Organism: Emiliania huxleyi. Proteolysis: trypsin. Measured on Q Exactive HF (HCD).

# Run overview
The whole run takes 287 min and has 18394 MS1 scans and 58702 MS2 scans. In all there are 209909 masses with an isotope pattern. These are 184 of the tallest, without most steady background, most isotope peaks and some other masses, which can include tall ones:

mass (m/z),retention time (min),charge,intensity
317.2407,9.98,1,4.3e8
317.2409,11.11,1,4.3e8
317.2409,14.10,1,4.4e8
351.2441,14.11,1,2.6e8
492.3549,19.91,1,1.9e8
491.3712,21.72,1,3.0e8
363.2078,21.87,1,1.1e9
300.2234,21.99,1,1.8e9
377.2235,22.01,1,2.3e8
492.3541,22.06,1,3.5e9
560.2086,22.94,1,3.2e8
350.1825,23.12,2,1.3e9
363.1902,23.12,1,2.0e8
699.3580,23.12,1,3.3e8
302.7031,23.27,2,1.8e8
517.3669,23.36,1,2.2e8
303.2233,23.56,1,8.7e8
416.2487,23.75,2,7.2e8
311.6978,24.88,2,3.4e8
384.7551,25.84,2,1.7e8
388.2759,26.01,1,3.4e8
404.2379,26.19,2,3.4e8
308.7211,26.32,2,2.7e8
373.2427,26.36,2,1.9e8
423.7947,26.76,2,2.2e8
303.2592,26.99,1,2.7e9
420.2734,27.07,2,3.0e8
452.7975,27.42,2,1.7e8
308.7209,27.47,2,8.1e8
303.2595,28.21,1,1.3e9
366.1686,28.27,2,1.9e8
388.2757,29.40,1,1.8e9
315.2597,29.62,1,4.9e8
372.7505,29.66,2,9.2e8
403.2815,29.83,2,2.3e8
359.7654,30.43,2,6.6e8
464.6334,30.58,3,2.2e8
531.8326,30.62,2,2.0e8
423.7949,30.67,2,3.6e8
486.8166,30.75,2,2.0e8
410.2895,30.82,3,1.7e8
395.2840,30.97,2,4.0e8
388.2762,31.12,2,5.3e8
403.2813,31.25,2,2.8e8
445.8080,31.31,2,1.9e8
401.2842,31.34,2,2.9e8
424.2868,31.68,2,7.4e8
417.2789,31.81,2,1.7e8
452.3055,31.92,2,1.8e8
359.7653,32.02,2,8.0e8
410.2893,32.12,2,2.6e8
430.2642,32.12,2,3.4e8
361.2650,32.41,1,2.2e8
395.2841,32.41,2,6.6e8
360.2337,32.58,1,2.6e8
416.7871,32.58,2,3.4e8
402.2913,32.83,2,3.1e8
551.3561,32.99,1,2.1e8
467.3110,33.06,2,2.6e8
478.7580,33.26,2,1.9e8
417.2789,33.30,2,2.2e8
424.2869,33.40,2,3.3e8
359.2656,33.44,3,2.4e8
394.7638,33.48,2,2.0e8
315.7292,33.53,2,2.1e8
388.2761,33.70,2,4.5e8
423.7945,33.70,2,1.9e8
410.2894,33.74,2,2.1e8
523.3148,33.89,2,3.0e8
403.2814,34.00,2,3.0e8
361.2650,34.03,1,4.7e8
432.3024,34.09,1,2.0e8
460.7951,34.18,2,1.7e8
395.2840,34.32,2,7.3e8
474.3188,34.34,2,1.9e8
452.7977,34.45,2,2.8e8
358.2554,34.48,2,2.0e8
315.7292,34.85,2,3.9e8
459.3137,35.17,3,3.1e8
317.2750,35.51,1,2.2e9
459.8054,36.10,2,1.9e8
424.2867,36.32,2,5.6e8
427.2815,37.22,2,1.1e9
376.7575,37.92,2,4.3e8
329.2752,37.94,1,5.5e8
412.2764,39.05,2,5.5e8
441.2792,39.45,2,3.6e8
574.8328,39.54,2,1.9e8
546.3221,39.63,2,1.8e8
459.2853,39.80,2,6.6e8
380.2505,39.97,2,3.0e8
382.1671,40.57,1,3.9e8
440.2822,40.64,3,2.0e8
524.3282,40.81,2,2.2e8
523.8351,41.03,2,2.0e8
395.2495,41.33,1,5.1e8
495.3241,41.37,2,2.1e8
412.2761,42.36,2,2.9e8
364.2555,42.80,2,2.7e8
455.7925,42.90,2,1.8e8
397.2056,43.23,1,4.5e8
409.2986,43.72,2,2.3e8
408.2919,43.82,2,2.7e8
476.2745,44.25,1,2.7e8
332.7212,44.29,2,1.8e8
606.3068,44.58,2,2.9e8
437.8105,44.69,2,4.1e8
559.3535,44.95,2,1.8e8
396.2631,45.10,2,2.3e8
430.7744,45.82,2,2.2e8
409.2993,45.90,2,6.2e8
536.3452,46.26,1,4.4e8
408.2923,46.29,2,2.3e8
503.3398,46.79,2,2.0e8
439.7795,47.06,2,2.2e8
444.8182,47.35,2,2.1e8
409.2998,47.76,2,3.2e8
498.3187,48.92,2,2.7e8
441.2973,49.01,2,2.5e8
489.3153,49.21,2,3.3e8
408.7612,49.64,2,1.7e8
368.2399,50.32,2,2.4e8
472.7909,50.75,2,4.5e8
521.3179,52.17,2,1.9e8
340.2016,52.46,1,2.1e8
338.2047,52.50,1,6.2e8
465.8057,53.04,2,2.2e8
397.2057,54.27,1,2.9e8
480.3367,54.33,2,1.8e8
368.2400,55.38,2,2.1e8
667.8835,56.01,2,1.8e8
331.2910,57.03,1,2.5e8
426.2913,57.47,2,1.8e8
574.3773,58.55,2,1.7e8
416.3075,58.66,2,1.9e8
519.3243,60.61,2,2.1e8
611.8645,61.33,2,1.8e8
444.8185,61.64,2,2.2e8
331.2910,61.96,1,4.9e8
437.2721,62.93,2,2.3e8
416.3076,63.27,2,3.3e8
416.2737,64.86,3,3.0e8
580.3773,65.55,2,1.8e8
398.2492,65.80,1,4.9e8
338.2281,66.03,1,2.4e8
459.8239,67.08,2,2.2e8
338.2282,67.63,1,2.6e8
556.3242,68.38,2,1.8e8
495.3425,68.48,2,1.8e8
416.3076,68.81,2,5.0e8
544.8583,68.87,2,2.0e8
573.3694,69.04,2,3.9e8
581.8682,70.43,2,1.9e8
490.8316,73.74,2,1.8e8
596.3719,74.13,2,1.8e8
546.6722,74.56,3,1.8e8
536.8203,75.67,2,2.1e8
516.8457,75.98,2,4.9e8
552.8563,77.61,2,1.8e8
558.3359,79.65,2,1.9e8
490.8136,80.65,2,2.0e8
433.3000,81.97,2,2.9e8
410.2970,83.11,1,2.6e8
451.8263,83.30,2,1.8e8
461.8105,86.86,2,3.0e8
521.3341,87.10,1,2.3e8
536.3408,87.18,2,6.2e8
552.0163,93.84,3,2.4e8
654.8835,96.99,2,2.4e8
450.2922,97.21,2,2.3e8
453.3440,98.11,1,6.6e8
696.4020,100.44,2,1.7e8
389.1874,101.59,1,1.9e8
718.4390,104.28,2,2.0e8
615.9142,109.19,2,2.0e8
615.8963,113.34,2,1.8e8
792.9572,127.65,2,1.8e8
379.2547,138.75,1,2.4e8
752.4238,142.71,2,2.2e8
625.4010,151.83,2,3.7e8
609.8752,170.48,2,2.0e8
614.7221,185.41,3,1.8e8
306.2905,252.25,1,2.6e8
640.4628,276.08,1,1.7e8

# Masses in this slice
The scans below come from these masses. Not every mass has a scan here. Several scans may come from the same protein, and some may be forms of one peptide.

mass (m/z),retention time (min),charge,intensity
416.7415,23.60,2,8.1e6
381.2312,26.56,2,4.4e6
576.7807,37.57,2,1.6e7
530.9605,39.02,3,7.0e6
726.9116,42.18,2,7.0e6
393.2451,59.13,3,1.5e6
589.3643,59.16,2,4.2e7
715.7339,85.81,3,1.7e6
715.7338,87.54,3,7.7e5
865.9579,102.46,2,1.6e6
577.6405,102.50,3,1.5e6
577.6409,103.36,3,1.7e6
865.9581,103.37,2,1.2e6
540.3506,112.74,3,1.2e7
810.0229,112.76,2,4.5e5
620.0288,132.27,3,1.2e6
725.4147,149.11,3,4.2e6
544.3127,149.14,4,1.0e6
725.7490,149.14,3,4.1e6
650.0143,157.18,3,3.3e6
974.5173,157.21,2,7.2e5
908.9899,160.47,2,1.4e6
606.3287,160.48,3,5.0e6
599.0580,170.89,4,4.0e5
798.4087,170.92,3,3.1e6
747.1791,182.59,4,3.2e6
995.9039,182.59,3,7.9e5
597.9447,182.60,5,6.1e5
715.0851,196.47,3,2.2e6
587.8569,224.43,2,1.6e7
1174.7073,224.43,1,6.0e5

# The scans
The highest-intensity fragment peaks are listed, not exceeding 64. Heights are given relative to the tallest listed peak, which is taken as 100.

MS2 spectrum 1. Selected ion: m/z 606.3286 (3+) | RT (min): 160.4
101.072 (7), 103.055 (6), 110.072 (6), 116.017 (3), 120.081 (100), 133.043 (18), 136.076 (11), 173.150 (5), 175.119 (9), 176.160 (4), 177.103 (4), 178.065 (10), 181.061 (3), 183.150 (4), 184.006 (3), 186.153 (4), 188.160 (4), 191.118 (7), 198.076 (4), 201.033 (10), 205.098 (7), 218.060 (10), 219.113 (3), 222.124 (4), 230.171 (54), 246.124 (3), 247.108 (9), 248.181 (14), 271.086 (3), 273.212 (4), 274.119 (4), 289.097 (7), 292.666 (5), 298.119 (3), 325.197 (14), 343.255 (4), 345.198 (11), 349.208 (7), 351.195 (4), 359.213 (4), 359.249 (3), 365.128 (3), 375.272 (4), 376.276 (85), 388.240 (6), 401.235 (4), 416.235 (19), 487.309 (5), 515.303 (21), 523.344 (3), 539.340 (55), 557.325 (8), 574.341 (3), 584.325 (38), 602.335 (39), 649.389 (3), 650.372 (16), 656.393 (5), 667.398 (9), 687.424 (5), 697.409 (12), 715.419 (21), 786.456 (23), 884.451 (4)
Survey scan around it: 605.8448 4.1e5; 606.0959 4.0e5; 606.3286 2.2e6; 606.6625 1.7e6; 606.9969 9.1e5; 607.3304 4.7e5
Leading candidate: (tmt)-DAVSLAFGC(cam)QYK(tmt)
Est. probability: 0.99
Could also be: -
Fragment assignments: imm Q (101.072); imm F (120.081); imm C(cam) (133.043); imm Y (136.076); internal-FG-CO (177.103); internal-AF-CO (191.118); internal-FG (205.098); internal-GC(cam) (218.060); internal-AF (219.113); whole tag (230.171); internal-C(cam)Q (289.097); b_1 (345.198); y_1-NH3 (359.249); internal-FGC(cam) (365.128); y_1 (376.276); a_2 (388.240); b_2 (416.235); a_3 (487.309); b_3 (515.303); y_2 (539.340); a_4 (574.341); b_4-H2O (584.325); b_4 (602.335); y_3-H2O (649.389); y_3-NH3 (650.372); y_3 (667.398); a_5 (687.424); b_5-H2O (697.409); b_5 (715.419); b_6 (786.456); y_5 (884.451)

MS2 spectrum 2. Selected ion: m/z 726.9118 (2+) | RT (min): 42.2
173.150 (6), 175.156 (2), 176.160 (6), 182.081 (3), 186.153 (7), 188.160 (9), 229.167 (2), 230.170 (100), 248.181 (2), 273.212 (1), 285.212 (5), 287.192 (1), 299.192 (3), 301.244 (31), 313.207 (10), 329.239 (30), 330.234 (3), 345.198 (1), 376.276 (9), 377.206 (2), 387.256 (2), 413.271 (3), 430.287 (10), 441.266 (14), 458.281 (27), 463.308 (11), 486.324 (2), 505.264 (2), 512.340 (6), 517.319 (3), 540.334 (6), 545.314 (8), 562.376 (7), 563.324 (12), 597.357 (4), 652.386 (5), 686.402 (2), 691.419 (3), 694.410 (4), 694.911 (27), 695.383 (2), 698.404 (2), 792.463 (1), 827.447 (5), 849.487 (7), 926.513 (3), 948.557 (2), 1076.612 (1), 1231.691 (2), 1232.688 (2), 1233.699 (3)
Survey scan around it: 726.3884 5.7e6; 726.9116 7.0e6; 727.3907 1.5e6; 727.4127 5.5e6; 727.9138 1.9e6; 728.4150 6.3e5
Leading candidate: (tmt)-M(ox)QVGTEVSK(tmt)
Est. probability: 0.90
Could also be: -
Fragment assignments: whole tag (230.170); y_1 (376.276); b_1 (377.206); b_2-CH4SO (441.266); y_2 (463.308); b_2 (505.264); b_3-CH4SO (540.334); y_3 (562.376); b_4-CH4SO (597.357); y_4 (691.419); parent-CH4SO++ (694.911); b_5-CH4SO (698.404); y_5 (792.463); b_6-CH4SO (827.447); y_6 (849.487); b_7-CH4SO (926.513); y_7 (948.557); y_8 (1076.612)

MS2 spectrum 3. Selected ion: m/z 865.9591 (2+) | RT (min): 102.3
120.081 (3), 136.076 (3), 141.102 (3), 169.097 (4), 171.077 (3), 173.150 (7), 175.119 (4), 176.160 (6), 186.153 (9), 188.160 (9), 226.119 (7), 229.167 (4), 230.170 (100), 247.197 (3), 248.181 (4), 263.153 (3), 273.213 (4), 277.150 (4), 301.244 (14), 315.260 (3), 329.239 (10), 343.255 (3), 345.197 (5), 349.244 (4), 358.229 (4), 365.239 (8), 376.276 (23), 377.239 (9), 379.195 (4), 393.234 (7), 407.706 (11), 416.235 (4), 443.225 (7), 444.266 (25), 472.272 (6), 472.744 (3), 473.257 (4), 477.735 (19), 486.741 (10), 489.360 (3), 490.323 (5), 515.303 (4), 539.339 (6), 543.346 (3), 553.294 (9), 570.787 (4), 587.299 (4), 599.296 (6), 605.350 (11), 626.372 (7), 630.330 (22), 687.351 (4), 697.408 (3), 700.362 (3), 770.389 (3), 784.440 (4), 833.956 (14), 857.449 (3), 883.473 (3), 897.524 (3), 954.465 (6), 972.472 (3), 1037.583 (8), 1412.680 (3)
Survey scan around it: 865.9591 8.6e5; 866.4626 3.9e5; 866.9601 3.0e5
Leading candidate: (tmt)-VDADGM(ox)LSASYK(tmt)
Est. probability: 0.99
Could also be: -
Fragment assignments: imm Y (136.076); whole tag (230.170); a_1 (301.244); b_1 (329.239); y_1 (376.276); b_2 (444.266); b_3 (515.303); y_2 (539.339); y_3 (626.372); b_4 (630.330); b_5 (687.351); y_4 (697.408); b_6-CH4SO (770.389); y_5 (784.440); parent-CH4SO++ (833.956); parent-NH3++ (857.449); b_7-CH4SO (883.473); y_6 (897.524); y_8-CH4SO (1037.583)

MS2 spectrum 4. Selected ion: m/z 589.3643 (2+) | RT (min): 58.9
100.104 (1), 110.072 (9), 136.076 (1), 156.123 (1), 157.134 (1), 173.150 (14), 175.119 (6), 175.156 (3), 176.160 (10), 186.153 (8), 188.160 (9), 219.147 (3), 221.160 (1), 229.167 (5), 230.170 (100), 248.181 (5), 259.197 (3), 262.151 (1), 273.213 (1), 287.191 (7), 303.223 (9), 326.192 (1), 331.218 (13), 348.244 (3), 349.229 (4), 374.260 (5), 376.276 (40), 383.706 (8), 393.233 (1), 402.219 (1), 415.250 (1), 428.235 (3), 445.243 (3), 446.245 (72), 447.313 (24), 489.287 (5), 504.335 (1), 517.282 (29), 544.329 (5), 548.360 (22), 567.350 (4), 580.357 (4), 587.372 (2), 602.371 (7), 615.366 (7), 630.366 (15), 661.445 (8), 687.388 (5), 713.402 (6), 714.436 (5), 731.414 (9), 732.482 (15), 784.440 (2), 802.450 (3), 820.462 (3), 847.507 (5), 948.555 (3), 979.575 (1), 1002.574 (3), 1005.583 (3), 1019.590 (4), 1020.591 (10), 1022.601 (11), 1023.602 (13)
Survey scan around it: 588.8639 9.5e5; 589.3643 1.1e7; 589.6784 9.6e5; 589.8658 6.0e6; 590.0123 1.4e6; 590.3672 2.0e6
Leading candidate: (tmt)-TDALTAK(tmt)
Est. probability: 0.99
Could also be: -
Fragment assignments: whole tag (230.170); a_1 (303.223); b_1 (331.218); y_1 (376.276); y_6-H2O++ (415.250); b_2-H2O (428.235); b_2 (446.245); y_2 (447.313); a_3 (489.287); b_3 (517.282); y_3 (548.360); parent-H2O++ (580.357); a_4 (602.371); b_4 (630.366); y_4 (661.445); b_5-H2O (713.402); b_5 (731.414); y_5 (732.482); b_6-H2O (784.440); b_6 (802.450); y_6 (847.507)

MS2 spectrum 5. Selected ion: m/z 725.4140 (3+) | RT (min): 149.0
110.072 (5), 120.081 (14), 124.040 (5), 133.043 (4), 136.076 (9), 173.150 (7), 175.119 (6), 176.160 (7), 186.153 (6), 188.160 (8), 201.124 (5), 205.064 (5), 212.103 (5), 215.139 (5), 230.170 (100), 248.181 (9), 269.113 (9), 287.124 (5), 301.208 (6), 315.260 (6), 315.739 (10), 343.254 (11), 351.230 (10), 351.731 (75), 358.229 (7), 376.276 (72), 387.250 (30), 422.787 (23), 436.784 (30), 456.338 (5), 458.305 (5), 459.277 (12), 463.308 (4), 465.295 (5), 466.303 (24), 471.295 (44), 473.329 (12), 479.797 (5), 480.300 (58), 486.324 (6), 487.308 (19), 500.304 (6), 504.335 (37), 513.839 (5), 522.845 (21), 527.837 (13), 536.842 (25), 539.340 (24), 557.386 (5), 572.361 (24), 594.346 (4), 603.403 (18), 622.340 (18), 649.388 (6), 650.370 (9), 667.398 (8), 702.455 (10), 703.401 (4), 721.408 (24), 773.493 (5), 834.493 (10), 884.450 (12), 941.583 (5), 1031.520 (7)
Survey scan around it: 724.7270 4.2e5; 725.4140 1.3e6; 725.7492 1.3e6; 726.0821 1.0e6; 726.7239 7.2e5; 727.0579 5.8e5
Relative to scan 1, this peptide measures about 357.26 Da heavier. The peaks in common include scan 1's y_1, y_2, y_3 and y_5. Shifted by that mass: that scan's b_1 to 702.455 (b_2 here), b_2 to 773.493 (b_3 here).
Leading candidate: (tmt)-K(tmt)DAVSLAFGC(cam)QYK(tmt)
Est. probability: 0.99
Could also be: -
Fragment assignments: imm F (120.081); imm C(cam) (133.043); imm Y (136.076); internal-SL (201.124); whole tag (230.170); b_2++ (351.731); y_1 (376.276); b_3++ (387.250); b_4++ (436.784); b_5-H2O++ (471.295); b_5++ (480.300); b_6-H2O++ (527.837); b_6++ (536.842); y_2 (539.340); b_7++ (572.361); y_3-H2O (649.388); y_3-NH3 (650.370); y_3 (667.398); b_2 (702.455); b_3 (773.493); y_5 (884.450); b_5-H2O (941.583); y_6 (1031.520)

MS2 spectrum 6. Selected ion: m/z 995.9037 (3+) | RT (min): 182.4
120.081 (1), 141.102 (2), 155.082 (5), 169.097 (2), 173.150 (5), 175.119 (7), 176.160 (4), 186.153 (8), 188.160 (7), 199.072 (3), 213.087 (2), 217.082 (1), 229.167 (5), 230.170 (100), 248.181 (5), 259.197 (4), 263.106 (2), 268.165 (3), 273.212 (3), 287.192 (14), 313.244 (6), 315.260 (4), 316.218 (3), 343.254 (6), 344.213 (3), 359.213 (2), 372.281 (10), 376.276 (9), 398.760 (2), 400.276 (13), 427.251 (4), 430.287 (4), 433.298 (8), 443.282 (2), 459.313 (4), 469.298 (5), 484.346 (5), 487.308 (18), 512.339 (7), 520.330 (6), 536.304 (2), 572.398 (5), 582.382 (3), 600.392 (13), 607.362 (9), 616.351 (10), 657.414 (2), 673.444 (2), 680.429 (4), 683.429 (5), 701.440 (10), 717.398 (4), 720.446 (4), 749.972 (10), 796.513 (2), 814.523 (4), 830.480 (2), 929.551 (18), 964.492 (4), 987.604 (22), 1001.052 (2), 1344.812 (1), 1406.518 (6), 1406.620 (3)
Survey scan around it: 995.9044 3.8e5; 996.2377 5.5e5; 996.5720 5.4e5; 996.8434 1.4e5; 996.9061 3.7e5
Leading candidate: (tmt)-GLSLTLDC(cam)ETPAPGK(tmt)PGLLSSGK(tmt)
Est. probability: 0.99
Could also be: -
Fragment assignments: internal-PA-CO (141.102); internal-PG (155.082); internal-PA (169.097); whole tag (230.170); a_1 (259.197); internal-PGL (268.165); b_1 (287.192); a_2 (372.281); y_1 (376.276); b_2 (400.276); y_2 (433.298); a_3 (459.313); b_3-H2O (469.298); b_3 (487.308); internal-PGK(tmt) (512.339); y_3 (520.330); a_4 (572.398); b_4-H2O (582.382); b_4 (600.392); y_4 (607.362); a_5 (673.444); internal-PAPGK(tmt) (680.429); b_5-H2O (683.429); b_5 (701.440); y_5 (720.446); y_11++ (749.972); b_6-H2O (796.513); b_6 (814.523); b_7 (929.551); y_8 (987.604)

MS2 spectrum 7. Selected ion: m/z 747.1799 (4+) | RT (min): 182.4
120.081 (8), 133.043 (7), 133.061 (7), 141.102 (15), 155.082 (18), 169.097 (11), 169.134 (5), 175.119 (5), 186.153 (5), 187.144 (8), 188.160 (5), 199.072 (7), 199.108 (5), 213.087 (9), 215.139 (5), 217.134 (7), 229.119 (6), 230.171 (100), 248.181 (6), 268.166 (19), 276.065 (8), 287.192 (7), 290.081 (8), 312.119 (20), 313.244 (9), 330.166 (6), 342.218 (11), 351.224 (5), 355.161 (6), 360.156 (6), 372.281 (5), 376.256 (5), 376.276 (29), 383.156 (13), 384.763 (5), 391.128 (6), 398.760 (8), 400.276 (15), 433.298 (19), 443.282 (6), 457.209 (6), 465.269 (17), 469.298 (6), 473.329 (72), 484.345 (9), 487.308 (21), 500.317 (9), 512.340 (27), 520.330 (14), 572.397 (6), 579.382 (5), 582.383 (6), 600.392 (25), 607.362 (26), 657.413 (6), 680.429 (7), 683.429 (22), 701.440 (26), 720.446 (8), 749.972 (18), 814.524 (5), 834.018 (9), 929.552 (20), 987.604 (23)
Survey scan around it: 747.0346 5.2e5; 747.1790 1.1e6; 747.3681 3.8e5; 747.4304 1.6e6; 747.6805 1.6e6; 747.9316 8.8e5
Same neutral mass as scan 6, at another charge and at about the same time. Recurring here: scan 6's b_7, y_1, y_2, y_3, y_4, y_5, y_8 and y_11++.
Leading candidate: (tmt)-GLSLTLDC(cam)ETPAPGK(tmt)PGLLSSGK(tmt)
Est. probability: 0.99
Could also be: -
Fragment assignments: imm C(cam) (133.043); whole tag (230.171); internal-PGL (268.166); b_1 (287.192); internal-TLD (330.166); a_2 (372.281); y_1 (376.276); internal-C(cam)ET (391.128); b_2 (400.276); y_2 (433.298); b_3-H2O (469.298); b_3 (487.308); y_11+++ (500.317); internal-PGK(tmt) (512.340); y_3 (520.330); a_4 (572.397); b_4-H2O (582.383); b_4 (600.392); y_4 (607.362); internal-PAPGK(tmt) (680.429); b_5-H2O (683.429); b_5 (701.440); y_5 (720.446); y_11++ (749.972); b_6 (814.524); y_13++ (834.018); b_7 (929.552); y_8 (987.604)

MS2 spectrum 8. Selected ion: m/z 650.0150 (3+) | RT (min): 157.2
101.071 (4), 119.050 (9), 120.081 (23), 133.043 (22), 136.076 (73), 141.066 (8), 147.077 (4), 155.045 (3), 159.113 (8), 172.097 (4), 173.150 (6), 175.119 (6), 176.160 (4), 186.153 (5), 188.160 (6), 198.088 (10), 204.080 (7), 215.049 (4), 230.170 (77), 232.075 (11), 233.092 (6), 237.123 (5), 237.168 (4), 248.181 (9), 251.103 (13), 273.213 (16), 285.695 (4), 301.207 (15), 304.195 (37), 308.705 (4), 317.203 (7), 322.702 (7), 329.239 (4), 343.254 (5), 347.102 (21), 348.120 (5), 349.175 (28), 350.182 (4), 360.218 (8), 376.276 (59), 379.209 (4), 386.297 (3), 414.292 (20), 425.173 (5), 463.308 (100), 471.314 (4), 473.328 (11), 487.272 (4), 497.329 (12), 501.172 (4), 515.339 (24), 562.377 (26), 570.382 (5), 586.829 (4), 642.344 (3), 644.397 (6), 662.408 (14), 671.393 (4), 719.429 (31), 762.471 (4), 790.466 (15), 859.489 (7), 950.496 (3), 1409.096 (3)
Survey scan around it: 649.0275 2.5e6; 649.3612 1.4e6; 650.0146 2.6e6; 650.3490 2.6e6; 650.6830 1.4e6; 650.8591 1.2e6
Leading candidate: (tmt)-ALTFGAC(cam)ADYSVSK(tmt)
Est. probability: 0.99
Could also be: -
Fragment assignments: imm F (120.081); imm C(cam) (133.043); imm Y (136.076); internal-AC(cam)-CO (204.080); whole tag (230.170); internal-AC(cam) (232.075); internal-YS-H2O (233.092); internal-YS (251.103); a_1 (273.213); b_1 (301.207); internal-C(cam)AD (347.102); y_1 (376.276); a_2 (386.297); b_2 (414.292); y_2 (463.308); b_3-H2O (497.329); b_3 (515.339); y_3 (562.377); b_4-H2O (644.397); b_4 (662.408); b_5 (719.429); a_6 (762.471); b_6 (790.466); b_7 (950.496)

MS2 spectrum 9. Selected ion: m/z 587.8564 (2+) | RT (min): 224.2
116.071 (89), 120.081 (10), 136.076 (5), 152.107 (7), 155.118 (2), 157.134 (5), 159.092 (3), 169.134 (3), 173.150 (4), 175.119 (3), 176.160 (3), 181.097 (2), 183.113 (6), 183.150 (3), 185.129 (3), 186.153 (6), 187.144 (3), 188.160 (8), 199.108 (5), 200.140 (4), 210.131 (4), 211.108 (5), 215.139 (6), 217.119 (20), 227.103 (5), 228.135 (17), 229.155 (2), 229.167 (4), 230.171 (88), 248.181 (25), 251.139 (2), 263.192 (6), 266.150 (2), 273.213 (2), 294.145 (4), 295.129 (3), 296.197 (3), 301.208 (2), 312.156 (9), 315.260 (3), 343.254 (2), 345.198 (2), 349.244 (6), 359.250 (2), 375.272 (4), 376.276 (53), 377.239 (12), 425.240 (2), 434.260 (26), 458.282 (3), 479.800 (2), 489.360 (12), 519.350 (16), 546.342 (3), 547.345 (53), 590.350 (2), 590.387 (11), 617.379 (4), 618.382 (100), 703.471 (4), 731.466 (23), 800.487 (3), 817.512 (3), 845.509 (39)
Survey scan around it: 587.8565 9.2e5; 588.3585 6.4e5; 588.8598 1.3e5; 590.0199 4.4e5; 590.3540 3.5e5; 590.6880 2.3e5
Leading candidate: (tmt)-FGLALNLTP
Est. probability: 0.99
Could also be: -
Fragment assignments: y_1 (116.071); imm F (120.081); internal-LA-CO (157.134); internal-LA (185.129); internal-LT-CO (187.144); y_2-H2O (199.108); internal-LN-CO (200.140); internal-LT (215.139); y_2 (217.119); internal-LN (228.135); whole tag (230.171); a_1 (349.244); b_1 (377.239); b_2 (434.260); a_3 (519.350); b_3 (547.345); a_4 (590.387); b_4 (618.382); a_5 (703.471); b_5 (731.466); a_6 (817.512); b_6 (845.509)

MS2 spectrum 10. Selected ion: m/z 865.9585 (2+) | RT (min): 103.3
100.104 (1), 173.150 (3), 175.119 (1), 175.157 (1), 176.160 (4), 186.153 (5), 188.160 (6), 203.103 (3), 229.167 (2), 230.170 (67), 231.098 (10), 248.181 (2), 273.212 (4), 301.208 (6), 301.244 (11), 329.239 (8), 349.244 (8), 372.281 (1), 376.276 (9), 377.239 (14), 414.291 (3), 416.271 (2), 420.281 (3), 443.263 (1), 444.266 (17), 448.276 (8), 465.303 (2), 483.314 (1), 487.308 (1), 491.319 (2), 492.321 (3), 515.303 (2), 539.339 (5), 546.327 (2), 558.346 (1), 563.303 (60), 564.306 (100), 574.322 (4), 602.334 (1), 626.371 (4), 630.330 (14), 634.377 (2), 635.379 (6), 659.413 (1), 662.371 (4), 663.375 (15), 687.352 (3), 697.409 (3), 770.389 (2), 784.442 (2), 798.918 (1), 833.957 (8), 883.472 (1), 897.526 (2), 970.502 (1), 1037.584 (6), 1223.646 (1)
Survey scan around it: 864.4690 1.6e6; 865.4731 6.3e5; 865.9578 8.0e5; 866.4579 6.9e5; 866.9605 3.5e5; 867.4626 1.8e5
The same precursor as scan 3. Shared peaks include that scan's b_4, b_5, y_1, y_2, y_3, y_4, y_5 and y_6.
Leading candidate: (tmt)-VDADGM(ox)LSASYK(tmt)
Est. probability: 0.99
Could also be: -
Fragment assignments: whole tag (230.170); a_1 (301.244); b_1 (329.239); y_1 (376.276); a_2 (416.271); b_2 (444.266); a_3 (487.308); b_3 (515.303); y_2 (539.339); a_4 (602.334); y_3 (626.371); b_4 (630.330); b_5 (687.352); y_4 (697.409); b_6-CH4SO (770.389); y_5 (784.442); parent-CH4SO++ (833.957); b_7-CH4SO (883.472); y_6 (897.526); b_8-CH4SO (970.502); y_8-CH4SO (1037.584); y_10-CH4SO (1223.646)

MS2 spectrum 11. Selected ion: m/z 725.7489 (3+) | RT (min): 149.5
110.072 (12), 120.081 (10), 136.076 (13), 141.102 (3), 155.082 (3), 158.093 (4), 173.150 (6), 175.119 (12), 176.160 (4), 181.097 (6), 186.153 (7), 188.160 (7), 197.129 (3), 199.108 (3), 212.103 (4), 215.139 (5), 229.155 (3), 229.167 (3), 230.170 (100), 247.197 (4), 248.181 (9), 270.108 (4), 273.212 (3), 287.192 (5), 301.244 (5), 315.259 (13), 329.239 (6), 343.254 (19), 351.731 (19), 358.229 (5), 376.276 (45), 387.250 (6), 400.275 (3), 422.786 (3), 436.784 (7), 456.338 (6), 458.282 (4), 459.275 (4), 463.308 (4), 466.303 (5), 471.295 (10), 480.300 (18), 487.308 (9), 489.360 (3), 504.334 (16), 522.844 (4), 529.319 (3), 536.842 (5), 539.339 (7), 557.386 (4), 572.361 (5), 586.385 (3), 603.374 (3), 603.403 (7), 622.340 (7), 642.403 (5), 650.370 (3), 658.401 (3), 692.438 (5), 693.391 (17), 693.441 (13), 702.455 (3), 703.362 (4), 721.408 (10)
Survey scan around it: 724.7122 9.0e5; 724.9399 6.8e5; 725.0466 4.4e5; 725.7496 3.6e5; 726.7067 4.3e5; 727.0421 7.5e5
Leading candidate: (tmt)-K(tmt)DAVSLAFGC(cam)QYK(tmt) as its M+1 isotope
Est. probability: 0.99
Could also be: -
Fragment assignments: imm F (120.081); imm Y (136.076); whole tag (230.170); b_2++ (351.731); y_1 (376.276); b_3++ (387.250); b_4++ (436.784); b_5-H2O++ (471.295); b_5++ (480.300); b_6++ (536.842); y_2 (539.339); b_7++ (572.361); y_3-NH3 (650.370); b_2 (702.455)

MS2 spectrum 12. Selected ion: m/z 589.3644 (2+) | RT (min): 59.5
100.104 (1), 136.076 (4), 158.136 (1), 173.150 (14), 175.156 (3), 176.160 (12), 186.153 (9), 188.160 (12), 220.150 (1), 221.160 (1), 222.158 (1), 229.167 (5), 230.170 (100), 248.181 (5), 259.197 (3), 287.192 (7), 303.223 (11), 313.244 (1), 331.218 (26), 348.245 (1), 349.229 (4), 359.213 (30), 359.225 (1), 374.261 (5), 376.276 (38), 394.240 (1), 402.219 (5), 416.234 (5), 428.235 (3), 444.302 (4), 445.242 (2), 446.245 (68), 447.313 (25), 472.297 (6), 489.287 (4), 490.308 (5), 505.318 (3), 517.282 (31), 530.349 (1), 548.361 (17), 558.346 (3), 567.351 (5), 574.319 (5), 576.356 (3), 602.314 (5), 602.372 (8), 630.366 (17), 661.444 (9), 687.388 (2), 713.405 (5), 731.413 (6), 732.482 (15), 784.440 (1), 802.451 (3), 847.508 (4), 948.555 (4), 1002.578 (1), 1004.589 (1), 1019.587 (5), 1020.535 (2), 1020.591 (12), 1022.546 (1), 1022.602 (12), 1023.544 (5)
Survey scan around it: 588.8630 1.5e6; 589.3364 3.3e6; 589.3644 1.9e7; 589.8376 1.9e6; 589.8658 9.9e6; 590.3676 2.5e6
Same precursor as scan 4. Recurring here: that scan's b_5, b_6, y_1, y_2, y_3, y_4, y_5 and y_6.
Leading candidate: (tmt)-TDALTAK(tmt)
Est. probability: 0.99
Could also be: -
Fragment assignments: whole tag (230.170); a_1 (303.223); b_1 (331.218); y_1 (376.276); b_2-H2O (428.235); b_2 (446.245); y_2 (447.313); a_3 (489.287); b_3 (517.282); y_3-H2O (530.349); y_3 (548.361); a_4 (602.372); b_4 (630.366); y_4 (661.444); b_5-H2O (713.405); b_5 (731.413); y_5 (732.482); b_6-H2O (784.440); b_6 (802.451); y_6 (847.508)

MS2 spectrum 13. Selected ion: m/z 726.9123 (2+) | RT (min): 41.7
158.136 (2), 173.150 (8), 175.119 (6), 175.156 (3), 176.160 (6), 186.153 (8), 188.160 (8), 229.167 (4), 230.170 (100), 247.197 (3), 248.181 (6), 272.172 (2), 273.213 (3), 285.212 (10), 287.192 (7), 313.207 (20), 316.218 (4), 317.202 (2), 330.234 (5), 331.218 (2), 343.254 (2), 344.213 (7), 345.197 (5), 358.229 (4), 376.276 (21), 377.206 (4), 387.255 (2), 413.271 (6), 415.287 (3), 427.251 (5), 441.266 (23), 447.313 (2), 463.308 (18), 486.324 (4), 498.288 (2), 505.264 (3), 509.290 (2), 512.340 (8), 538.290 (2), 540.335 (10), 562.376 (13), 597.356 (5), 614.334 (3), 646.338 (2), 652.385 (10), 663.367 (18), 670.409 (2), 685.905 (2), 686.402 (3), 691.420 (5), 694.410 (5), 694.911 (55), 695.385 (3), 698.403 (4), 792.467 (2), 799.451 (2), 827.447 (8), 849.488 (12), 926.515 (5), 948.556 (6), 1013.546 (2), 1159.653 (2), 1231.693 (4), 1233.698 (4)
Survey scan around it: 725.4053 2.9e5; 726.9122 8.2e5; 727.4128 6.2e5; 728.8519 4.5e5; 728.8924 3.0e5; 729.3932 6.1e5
The same precursor as scan 2. Shared peaks include that scan's b_2, y_1, y_2, y_3, y_4, y_5, y_6 and y_7.
Leading candidate: (tmt)-M(ox)QVGTEVSK(tmt)
Est. probability: 0.99
Could also be: -
Fragment assignments: whole tag (230.170); y_1 (376.276); b_1 (377.206); b_2-CH4SO (441.266); y_2 (463.308); b_2 (505.264); b_3-CH4SO (540.335); y_3 (562.376); b_4-CH4SO (597.356); y_4 (691.420); parent-CH4SO++ (694.911); b_5-CH4SO (698.403); y_5 (792.467); b_6-CH4SO (827.447); y_6 (849.488); b_7-CH4SO (926.515); y_7 (948.556); b_8-CH4SO (1013.546)

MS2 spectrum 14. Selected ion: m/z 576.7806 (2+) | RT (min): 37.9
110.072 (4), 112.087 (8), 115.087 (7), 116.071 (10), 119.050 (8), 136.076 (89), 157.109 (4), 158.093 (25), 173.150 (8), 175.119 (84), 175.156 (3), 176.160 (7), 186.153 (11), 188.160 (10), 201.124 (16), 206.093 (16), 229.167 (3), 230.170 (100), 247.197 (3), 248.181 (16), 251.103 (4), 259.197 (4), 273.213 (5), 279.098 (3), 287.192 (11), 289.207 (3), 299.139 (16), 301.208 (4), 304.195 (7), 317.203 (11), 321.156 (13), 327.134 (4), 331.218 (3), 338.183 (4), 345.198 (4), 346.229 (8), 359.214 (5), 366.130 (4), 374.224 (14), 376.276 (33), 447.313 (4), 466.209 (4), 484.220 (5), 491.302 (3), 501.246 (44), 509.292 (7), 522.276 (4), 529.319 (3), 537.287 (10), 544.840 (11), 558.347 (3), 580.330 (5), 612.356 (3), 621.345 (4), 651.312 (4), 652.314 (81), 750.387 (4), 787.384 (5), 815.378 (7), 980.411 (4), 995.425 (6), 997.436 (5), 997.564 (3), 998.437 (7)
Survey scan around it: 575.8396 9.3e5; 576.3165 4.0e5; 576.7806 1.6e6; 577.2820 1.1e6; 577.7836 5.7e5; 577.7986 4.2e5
Leading candidate: (tmt)-GSYDYYR
Est. probability: 0.99
Could also be: -
Fragment assignments: imm R-NH3 (112.087); imm Y (136.076); y_1-H2O (157.109); y_1-NH3 (158.093); y_1 (175.119); whole tag (230.170); internal-SY (251.103); a_1 (259.197); internal-YD (279.098); b_1 (287.192); internal-YY-CO (299.139); y_2-NH3 (321.156); internal-YY (327.134); y_2 (338.183); a_2 (346.229); internal-SYD (366.130); b_2 (374.224); y_3-NH3 (484.220); y_3 (501.246); a_3 (509.292); b_3 (537.287); b_4 (652.314); a_5 (787.384); b_5 (815.378)

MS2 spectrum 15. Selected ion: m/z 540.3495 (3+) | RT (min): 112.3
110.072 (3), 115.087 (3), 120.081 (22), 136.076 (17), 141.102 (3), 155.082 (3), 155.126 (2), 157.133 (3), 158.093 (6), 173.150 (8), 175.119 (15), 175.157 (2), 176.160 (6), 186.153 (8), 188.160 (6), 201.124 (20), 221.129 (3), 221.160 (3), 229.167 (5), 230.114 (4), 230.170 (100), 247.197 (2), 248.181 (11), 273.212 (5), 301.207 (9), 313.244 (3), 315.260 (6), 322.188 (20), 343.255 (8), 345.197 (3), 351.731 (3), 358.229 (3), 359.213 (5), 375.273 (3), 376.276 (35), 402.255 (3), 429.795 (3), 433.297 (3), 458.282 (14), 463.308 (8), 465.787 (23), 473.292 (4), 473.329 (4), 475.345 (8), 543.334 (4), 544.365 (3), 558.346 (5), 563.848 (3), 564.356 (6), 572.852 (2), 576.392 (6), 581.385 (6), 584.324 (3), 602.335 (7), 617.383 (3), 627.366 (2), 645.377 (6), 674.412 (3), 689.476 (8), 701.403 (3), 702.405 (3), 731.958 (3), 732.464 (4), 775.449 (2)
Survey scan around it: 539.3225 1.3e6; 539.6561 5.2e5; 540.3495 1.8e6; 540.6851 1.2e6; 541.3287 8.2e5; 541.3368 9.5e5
Leading candidate: (tmt)-LDK(tmt)DLTVK(tmt)
Est. probability: 0.99
Could also be: -
Fragment assignments: whole tag (230.170); a_1 (315.260); b_1 (343.255); y_1 (376.276); b_2 (458.282); b_4++ (465.787); y_2 (475.345); b_6-H2O++ (563.848); b_6++ (572.852); y_3 (576.392); y_6++ (581.385); y_4 (689.476); internal-DK(tmt)DL (701.403)

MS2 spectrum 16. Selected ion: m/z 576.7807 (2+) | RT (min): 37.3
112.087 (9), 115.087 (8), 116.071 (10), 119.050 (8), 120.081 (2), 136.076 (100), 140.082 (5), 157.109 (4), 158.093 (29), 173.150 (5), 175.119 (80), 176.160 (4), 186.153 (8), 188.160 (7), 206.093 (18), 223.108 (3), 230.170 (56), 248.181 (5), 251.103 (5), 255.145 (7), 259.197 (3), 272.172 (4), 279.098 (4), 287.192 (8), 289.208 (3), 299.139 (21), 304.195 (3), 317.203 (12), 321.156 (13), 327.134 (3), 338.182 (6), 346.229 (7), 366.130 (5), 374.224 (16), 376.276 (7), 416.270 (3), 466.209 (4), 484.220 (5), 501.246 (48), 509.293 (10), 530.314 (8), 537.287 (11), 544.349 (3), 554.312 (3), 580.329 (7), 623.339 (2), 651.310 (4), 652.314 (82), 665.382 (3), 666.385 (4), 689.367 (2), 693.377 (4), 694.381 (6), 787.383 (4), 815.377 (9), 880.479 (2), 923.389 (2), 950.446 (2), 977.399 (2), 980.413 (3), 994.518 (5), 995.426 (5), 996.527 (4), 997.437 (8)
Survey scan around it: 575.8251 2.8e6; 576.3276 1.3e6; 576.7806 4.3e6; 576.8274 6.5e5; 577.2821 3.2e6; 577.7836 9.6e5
Same precursor as scan 14. The peaks in common include that scan's b_1, b_2, b_3, b_4, b_5, y_1, y_2 and y_3.
Leading candidate: (tmt)-GSYDYYR
Est. probability: 0.99
Could also be: -
Fragment assignments: imm R-NH3 (112.087); imm Y (136.076); y_1-H2O (157.109); y_1-NH3 (158.093); y_1 (175.119); internal-SY-CO (223.108); whole tag (230.170); internal-SY (251.103); a_1 (259.197); internal-YD (279.098); b_1 (287.192); internal-YY-CO (299.139); y_2-NH3 (321.156); internal-YY (327.134); y_2 (338.182); a_2 (346.229); internal-SYD (366.130); b_2 (374.224); y_3-NH3 (484.220); y_3 (501.246); a_3 (509.293); b_3 (537.287); b_4 (652.314); a_5 (787.383); b_5 (815.377)

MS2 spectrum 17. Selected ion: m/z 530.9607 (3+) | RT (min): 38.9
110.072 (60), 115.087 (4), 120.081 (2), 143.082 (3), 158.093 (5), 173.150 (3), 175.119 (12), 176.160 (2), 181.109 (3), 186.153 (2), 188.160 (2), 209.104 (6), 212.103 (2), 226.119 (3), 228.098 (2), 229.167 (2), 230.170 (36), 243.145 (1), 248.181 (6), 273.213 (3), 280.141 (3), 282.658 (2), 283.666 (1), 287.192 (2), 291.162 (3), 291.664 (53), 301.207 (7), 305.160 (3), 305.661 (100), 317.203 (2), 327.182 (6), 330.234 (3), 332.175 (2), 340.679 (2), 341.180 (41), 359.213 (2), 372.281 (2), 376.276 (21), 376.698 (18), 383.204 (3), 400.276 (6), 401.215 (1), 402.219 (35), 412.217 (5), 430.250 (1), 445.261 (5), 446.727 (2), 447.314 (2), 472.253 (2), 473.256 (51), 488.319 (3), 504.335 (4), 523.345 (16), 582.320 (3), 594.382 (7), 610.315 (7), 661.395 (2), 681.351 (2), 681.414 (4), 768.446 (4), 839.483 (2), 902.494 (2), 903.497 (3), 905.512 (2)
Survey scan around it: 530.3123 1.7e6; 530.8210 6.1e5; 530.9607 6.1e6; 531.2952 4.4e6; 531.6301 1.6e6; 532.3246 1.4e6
Leading candidate: (tmt)-GDAHAAASSAFK(tmt)
Est. probability: 0.99
Could also be: -
Fragment assignments: imm H (110.072); internal-AA-CO (115.087); imm F (120.081); internal-AA (143.082); internal-AH-CO (181.109); internal-AH (209.104); whole tag (230.170); internal-AHA (280.141); b_1 (287.192); b_4++ (305.661); b_5-H2O++ (332.175); b_5++ (341.180); y_1 (376.276); b_6++ (376.698); b_2 (402.219); b_7++ (412.217); a_3 (445.261); b_8-H2O++ (446.727); b_3 (473.256); y_2 (523.345); a_4 (582.320); y_3 (594.382); b_4 (610.315); b_5 (681.351); y_4 (681.414); y_5 (768.446); y_6 (839.483)

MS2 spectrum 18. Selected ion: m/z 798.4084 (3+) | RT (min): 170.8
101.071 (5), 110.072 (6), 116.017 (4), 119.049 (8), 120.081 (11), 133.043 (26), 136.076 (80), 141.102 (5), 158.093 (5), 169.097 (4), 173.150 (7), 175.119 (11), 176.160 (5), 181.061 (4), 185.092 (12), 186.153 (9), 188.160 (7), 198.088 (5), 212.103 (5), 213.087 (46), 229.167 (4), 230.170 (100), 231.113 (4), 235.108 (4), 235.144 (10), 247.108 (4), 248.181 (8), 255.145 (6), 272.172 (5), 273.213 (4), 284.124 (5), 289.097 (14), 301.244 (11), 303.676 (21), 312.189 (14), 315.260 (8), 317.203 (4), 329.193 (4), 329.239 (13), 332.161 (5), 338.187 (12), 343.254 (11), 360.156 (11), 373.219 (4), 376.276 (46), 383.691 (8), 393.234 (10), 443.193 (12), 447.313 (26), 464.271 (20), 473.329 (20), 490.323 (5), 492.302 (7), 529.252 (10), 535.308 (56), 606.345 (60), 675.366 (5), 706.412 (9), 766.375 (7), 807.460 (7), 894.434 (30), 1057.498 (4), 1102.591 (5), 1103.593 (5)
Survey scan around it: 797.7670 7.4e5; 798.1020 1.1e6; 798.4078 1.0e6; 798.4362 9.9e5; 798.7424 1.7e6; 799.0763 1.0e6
Leading candidate: (tmt)-YAAAC(cam)QYVAPDFTVC(cam)AK(tmt)
Est. probability: 0.99
Could also be: -
Fragment assignments: imm Q (101.071); imm F (120.081); imm C(cam) (133.043); imm Y (136.076); internal-AP-CO (141.102); internal-AP (169.097); internal-PD-CO (185.092); internal-PD (213.087); whole tag (230.170); internal-APD (284.124); internal-C(cam)Q (289.097); internal-PDF (360.156); y_1 (376.276); b_1 (393.234); y_2 (447.313); b_2 (464.271); b_3 (535.308); b_4 (606.345); y_4 (706.412); b_5 (766.375); y_5 (807.460); b_6 (894.434); b_7 (1057.498)

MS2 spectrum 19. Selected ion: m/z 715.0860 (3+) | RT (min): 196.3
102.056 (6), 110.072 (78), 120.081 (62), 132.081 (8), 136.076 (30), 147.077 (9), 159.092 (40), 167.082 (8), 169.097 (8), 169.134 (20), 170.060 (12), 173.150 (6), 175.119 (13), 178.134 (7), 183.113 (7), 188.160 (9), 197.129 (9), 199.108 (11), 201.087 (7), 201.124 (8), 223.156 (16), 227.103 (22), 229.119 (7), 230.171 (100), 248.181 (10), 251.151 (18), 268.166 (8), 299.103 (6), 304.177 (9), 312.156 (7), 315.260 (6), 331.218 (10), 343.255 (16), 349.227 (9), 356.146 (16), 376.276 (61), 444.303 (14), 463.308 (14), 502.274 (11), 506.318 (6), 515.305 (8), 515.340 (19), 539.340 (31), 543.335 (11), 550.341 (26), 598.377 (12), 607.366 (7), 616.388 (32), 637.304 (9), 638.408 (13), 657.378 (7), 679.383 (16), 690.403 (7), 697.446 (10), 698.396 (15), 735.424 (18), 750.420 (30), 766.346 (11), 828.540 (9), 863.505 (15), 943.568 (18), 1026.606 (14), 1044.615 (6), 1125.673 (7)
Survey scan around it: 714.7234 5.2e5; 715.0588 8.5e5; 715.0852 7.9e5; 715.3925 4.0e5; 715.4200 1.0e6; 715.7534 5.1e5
Leading candidate: (tmt)-TLATVIDTVHLAESSK(tmt)
Est. probability: 0.99
Could also be: -
Fragment assignments: imm E (102.056); imm H (110.072); y_2-H2O++ (223.156); whole tag (230.171); b_1 (331.218); y_1 (376.276); b_2 (444.303); y_2 (463.308); b_3 (515.340); y_3 (550.341); b_4-H2O (598.377); b_4 (616.388); y_4 (679.383); b_5-H2O (697.446); y_5 (750.420); b_6 (828.540); y_6 (863.505); b_7 (943.568); b_8-H2O (1026.606); b_8 (1044.615); b_9-H2O (1125.673)

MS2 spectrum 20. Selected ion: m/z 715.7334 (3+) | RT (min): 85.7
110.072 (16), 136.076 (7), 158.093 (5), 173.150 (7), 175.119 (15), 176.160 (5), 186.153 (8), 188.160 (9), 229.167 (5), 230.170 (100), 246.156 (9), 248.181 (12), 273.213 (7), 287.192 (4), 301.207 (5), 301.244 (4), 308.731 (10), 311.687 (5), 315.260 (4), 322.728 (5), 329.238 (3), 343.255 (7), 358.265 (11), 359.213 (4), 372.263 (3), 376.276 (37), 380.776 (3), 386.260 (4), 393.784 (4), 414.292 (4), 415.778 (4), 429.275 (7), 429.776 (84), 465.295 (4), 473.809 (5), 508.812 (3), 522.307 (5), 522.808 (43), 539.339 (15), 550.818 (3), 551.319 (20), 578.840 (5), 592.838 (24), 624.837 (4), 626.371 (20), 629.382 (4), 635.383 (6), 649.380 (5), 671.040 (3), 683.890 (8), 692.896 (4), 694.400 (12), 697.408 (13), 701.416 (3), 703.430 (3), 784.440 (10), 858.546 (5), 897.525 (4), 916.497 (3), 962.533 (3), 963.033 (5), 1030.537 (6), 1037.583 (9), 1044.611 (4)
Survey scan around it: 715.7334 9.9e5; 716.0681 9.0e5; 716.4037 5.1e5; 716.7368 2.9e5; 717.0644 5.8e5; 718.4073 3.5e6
Compared with scan 3, the neutral mass is about 414.27 Da heavier. The peaks in common include scan 3's y_1, y_2, y_3, y_4, y_5 and y_6. Shifted by that mass: scan 3's b_2 to 858.546 (b_4 here), b_4 to 1044.611 (b_6 here).
Leading candidate: (tmt)-GK(tmt)VDADGM(ox)LSASYK(tmt)
Est. probability: 0.99
Could also be: -
Fragment assignments: imm Y (136.076); whole tag (230.170); b_1 (287.192); b_2++ (322.728); y_1-H2O (358.265); b_3++ (372.263); y_1 (376.276); b_4++ (429.776); b_5++ (465.295); b_6++ (522.808); y_2 (539.339); b_7++ (551.319); b_8++ (624.837); y_3 (626.371); parent-CH4SO+++ (694.400); y_4 (697.408); y_5 (784.440); b_4 (858.546); y_6 (897.525); y_8-CH4SO (1037.583); b_6 (1044.611)

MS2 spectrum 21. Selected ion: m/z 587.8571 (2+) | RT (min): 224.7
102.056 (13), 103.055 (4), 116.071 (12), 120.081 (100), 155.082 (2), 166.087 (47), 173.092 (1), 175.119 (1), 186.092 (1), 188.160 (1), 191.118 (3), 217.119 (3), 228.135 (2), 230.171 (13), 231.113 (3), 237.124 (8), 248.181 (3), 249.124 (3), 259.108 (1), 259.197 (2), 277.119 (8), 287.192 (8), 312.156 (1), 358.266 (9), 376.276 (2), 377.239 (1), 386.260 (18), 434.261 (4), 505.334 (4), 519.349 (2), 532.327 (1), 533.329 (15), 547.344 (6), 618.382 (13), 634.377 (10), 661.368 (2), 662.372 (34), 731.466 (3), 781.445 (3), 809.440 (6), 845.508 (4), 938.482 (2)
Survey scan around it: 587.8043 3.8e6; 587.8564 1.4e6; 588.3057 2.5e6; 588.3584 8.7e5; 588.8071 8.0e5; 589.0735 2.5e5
Same precursor as scan 9. Shared peaks include that scan's b_1, b_2, b_3, b_4, b_5, b_6, y_1 and y_2.
Leading candidate: (tmt)-FGLALNLTP
Est. probability: 0.99
Could also be: -
Fragment assignments: y_1 (116.071); imm F (120.081); y_2 (217.119); internal-LN (228.135); whole tag (230.171); b_1 (377.239); b_2 (434.261); a_3 (519.349); b_3 (547.344); b_4 (618.382); b_5 (731.466); y_8-NH3 (781.445); b_6 (845.508)

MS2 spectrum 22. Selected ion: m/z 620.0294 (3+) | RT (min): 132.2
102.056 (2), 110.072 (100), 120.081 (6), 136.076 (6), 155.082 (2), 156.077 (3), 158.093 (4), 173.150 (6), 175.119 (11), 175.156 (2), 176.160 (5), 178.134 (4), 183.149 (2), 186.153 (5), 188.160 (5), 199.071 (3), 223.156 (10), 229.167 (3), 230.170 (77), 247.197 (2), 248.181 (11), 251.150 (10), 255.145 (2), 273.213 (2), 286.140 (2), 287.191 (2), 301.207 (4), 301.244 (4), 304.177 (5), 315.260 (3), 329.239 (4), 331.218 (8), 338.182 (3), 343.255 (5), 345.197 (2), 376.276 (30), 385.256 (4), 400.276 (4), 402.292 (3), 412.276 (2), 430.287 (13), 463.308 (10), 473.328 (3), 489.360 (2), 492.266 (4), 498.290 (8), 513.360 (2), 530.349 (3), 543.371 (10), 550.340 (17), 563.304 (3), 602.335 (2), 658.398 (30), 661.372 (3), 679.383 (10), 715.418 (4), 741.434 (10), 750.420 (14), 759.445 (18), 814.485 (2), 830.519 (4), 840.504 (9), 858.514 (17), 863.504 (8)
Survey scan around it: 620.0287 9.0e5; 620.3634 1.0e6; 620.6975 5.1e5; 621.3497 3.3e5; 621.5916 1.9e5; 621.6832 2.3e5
Relative to scan 19, the neutral mass is about 285.17 Da lighter. Recurring here: that scan's b_1, y_1, y_2, y_3, y_4, y_5 and y_6. Shifted by that mass: scan 19's b_6 to 543.371 (b_3 here), b_7 to 658.398 (b_4 here), b_8 to 759.445 (b_5 here).
Leading candidate: (tmt)-TVIDTVHLAESSK(tmt)
Est. probability: 0.99
Could also be: -
Fragment assignments: imm E (102.056); imm H (110.072); y_2-H2O++ (223.156); whole tag (230.170); internal-HL (251.150); b_1 (331.218); internal-TVH (338.182); y_1 (376.276); a_2 (402.292); b_2-H2O (412.276); b_2 (430.287); y_2 (463.308); b_7++ (498.290); b_3 (543.371); y_3 (550.340); b_4 (658.398); y_4-H2O (661.372); y_4 (679.383); b_5-H2O (741.434); y_5 (750.420); b_5 (759.445); a_6 (830.519); b_6-H2O (840.504); b_6 (858.514); y_6 (863.504)

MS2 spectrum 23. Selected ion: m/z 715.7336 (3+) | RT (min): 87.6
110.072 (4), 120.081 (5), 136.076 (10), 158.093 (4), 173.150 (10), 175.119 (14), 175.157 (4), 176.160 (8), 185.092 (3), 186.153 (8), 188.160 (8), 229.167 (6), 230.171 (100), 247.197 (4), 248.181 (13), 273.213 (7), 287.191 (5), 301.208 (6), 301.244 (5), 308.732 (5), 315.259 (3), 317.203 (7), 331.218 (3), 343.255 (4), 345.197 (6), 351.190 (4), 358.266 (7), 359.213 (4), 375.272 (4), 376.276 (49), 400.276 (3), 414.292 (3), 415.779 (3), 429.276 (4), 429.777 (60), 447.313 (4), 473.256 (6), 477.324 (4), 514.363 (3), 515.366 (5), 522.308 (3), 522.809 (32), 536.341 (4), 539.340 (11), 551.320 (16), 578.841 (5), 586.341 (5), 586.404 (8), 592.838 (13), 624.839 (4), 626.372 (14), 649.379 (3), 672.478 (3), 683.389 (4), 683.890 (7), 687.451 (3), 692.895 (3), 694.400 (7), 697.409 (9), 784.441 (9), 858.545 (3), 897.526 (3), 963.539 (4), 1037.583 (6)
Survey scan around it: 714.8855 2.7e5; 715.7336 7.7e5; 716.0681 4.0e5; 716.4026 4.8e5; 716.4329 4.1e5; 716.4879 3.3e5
Same precursor as scan 20, but 2 min later. Shared peaks include that scan's b_7++, b_8++, y_1, y_2, y_3, y_4, y_5 and y_6.
Leading candidate: (tmt)-GK(tmt)VDADGM(ox)LSASYK(tmt)
Est. probability: 0.99
Could also be: -
Fragment assignments: imm Y (136.076); whole tag (230.171); b_1 (287.191); y_1-H2O (358.266); y_1 (376.276); b_4++ (429.777); y_2-NH3 (522.308); b_6++ (522.809); y_2 (539.340); b_7++ (551.320); b_8++ (624.839); y_3 (626.372); parent-CH4SO+++ (694.400); y_4 (697.409); y_5 (784.441); b_4 (858.545); y_6 (897.526); y_8-CH4SO (1037.583)

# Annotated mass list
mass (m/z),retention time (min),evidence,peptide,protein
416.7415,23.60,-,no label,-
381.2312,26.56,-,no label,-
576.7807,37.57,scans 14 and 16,(tmt)-GSYDYYR,Putative outer mitochondrial membrane protein porin (Q0MYW7)
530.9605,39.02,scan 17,(tmt)-GDAHAAASSAFK(tmt),Putative outer mitochondrial membrane protein porin (Q0MYW7)
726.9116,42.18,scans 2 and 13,(tmt)-M(ox)QVGTEVSK(tmt),Putative outer mitochondrial membrane protein porin (Q0MYW7)
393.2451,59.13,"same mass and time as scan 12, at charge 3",(tmt)-TDALTAK(tmt),Putative outer mitochondrial membrane protein porin (Q0MYW7)
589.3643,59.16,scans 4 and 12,(tmt)-TDALTAK(tmt),Putative outer mitochondrial membrane protein porin (Q0MYW7)
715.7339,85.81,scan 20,(tmt)-GK(tmt)VDADGM(ox)LSASYK(tmt),Putative outer mitochondrial membrane protein porin (Q0MYW7)
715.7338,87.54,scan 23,(tmt)-GK(tmt)VDADGM(ox)LSASYK(tmt),Putative outer mitochondrial membrane protein porin (Q0MYW7)
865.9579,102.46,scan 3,(tmt)-VDADGM(ox)LSASYK(tmt),Putative outer mitochondrial membrane protein porin (Q0MYW7)
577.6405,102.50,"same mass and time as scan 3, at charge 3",(tmt)-VDADGM(ox)LSASYK(tmt),Putative outer mitochondrial membrane protein porin (Q0MYW7)
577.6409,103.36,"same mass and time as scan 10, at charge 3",(tmt)-VDADGM(ox)LSASYK(tmt),Putative outer mitochondrial membrane protein porin (Q0MYW7)
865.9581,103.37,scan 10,(tmt)-VDADGM(ox)LSASYK(tmt),Putative outer mitochondrial membrane protein porin (Q0MYW7)
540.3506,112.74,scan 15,(tmt)-LDK(tmt)DLTVK(tmt),Putative outer mitochondrial membrane protein porin (Q0MYW7)
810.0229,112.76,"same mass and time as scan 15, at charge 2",(tmt)-LDK(tmt)DLTVK(tmt),Putative outer mitochondrial membrane protein porin (Q0MYW7)
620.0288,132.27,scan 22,(tmt)-TVIDTVHLAESSK(tmt),Putative outer mitochondrial membrane protein porin (Q0MYW7)
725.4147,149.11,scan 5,(tmt)-K(tmt)DAVSLAFGC(cam)QYK(tmt),Putative outer mitochondrial membrane protein porin (Q0MYW7)
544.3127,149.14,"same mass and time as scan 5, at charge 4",(tmt)-K(tmt)DAVSLAFGC(cam)QYK(tmt),Putative outer mitochondrial membrane protein porin (Q0MYW7)
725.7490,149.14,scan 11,(tmt)-K(tmt)DAVSLAFGC(cam)QYK(tmt) as its M+1 isotope,Putative outer mitochondrial membrane protein porin (Q0MYW7)
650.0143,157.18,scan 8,(tmt)-ALTFGAC(cam)ADYSVSK(tmt),Putative outer mitochondrial membrane protein porin (Q0MYW7)
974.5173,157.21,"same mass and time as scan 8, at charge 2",(tmt)-ALTFGAC(cam)ADYSVSK(tmt),Putative outer mitochondrial membrane protein porin (Q0MYW7)
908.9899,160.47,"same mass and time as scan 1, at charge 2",(tmt)-DAVSLAFGC(cam)QYK(tmt),Putative outer mitochondrial membrane protein porin (Q0MYW7)
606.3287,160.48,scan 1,(tmt)-DAVSLAFGC(cam)QYK(tmt),Putative outer mitochondrial membrane protein porin (Q0MYW7)
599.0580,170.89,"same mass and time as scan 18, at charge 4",(tmt)-YAAAC(cam)QYVAPDFTVC(cam)AK(tmt),Putative outer mitochondrial membrane protein porin (Q0MYW7)
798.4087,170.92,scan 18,(tmt)-YAAAC(cam)QYVAPDFTVC(cam)AK(tmt),Putative outer mitochondrial membrane protein porin (Q0MYW7)
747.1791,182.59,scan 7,(tmt)-GLSLTLDC(cam)ETPAPGK(tmt)PGLLSSGK(tmt),Putative outer mitochondrial membrane protein porin (Q0MYW7)
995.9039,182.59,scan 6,(tmt)-GLSLTLDC(cam)ETPAPGK(tmt)PGLLSSGK(tmt),Putative outer mitochondrial membrane protein porin (Q0MYW7)
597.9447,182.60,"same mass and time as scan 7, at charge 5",(tmt)-GLSLTLDC(cam)ETPAPGK(tmt)PGLLSSGK(tmt),Putative outer mitochondrial membrane protein porin (Q0MYW7)
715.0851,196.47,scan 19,(tmt)-TLATVIDTVHLAESSK(tmt),Putative outer mitochondrial membrane protein porin (Q0MYW7)
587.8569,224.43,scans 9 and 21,(tmt)-FGLALNLTP,Putative outer mitochondrial membrane protein porin (Q0MYW7)
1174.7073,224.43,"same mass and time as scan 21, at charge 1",(tmt)-FGLALNLTP,Putative outer mitochondrial membrane protein porin (Q0MYW7)

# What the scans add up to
- Scans 1, 2, 3, 4, 5, 6, 7, 8, 9, 10, 11, 12, 13, 14, 15, 16, 17, 18, 19, 20, 21, 22 and 23: 15 peptides of Putative outer mitochondrial membrane protein porin (Q0MYW7). These scans cover residues 89-111, 118-157, 163-179, 204-212, 216-250, 260-275 and 278-286 of its 286 residues.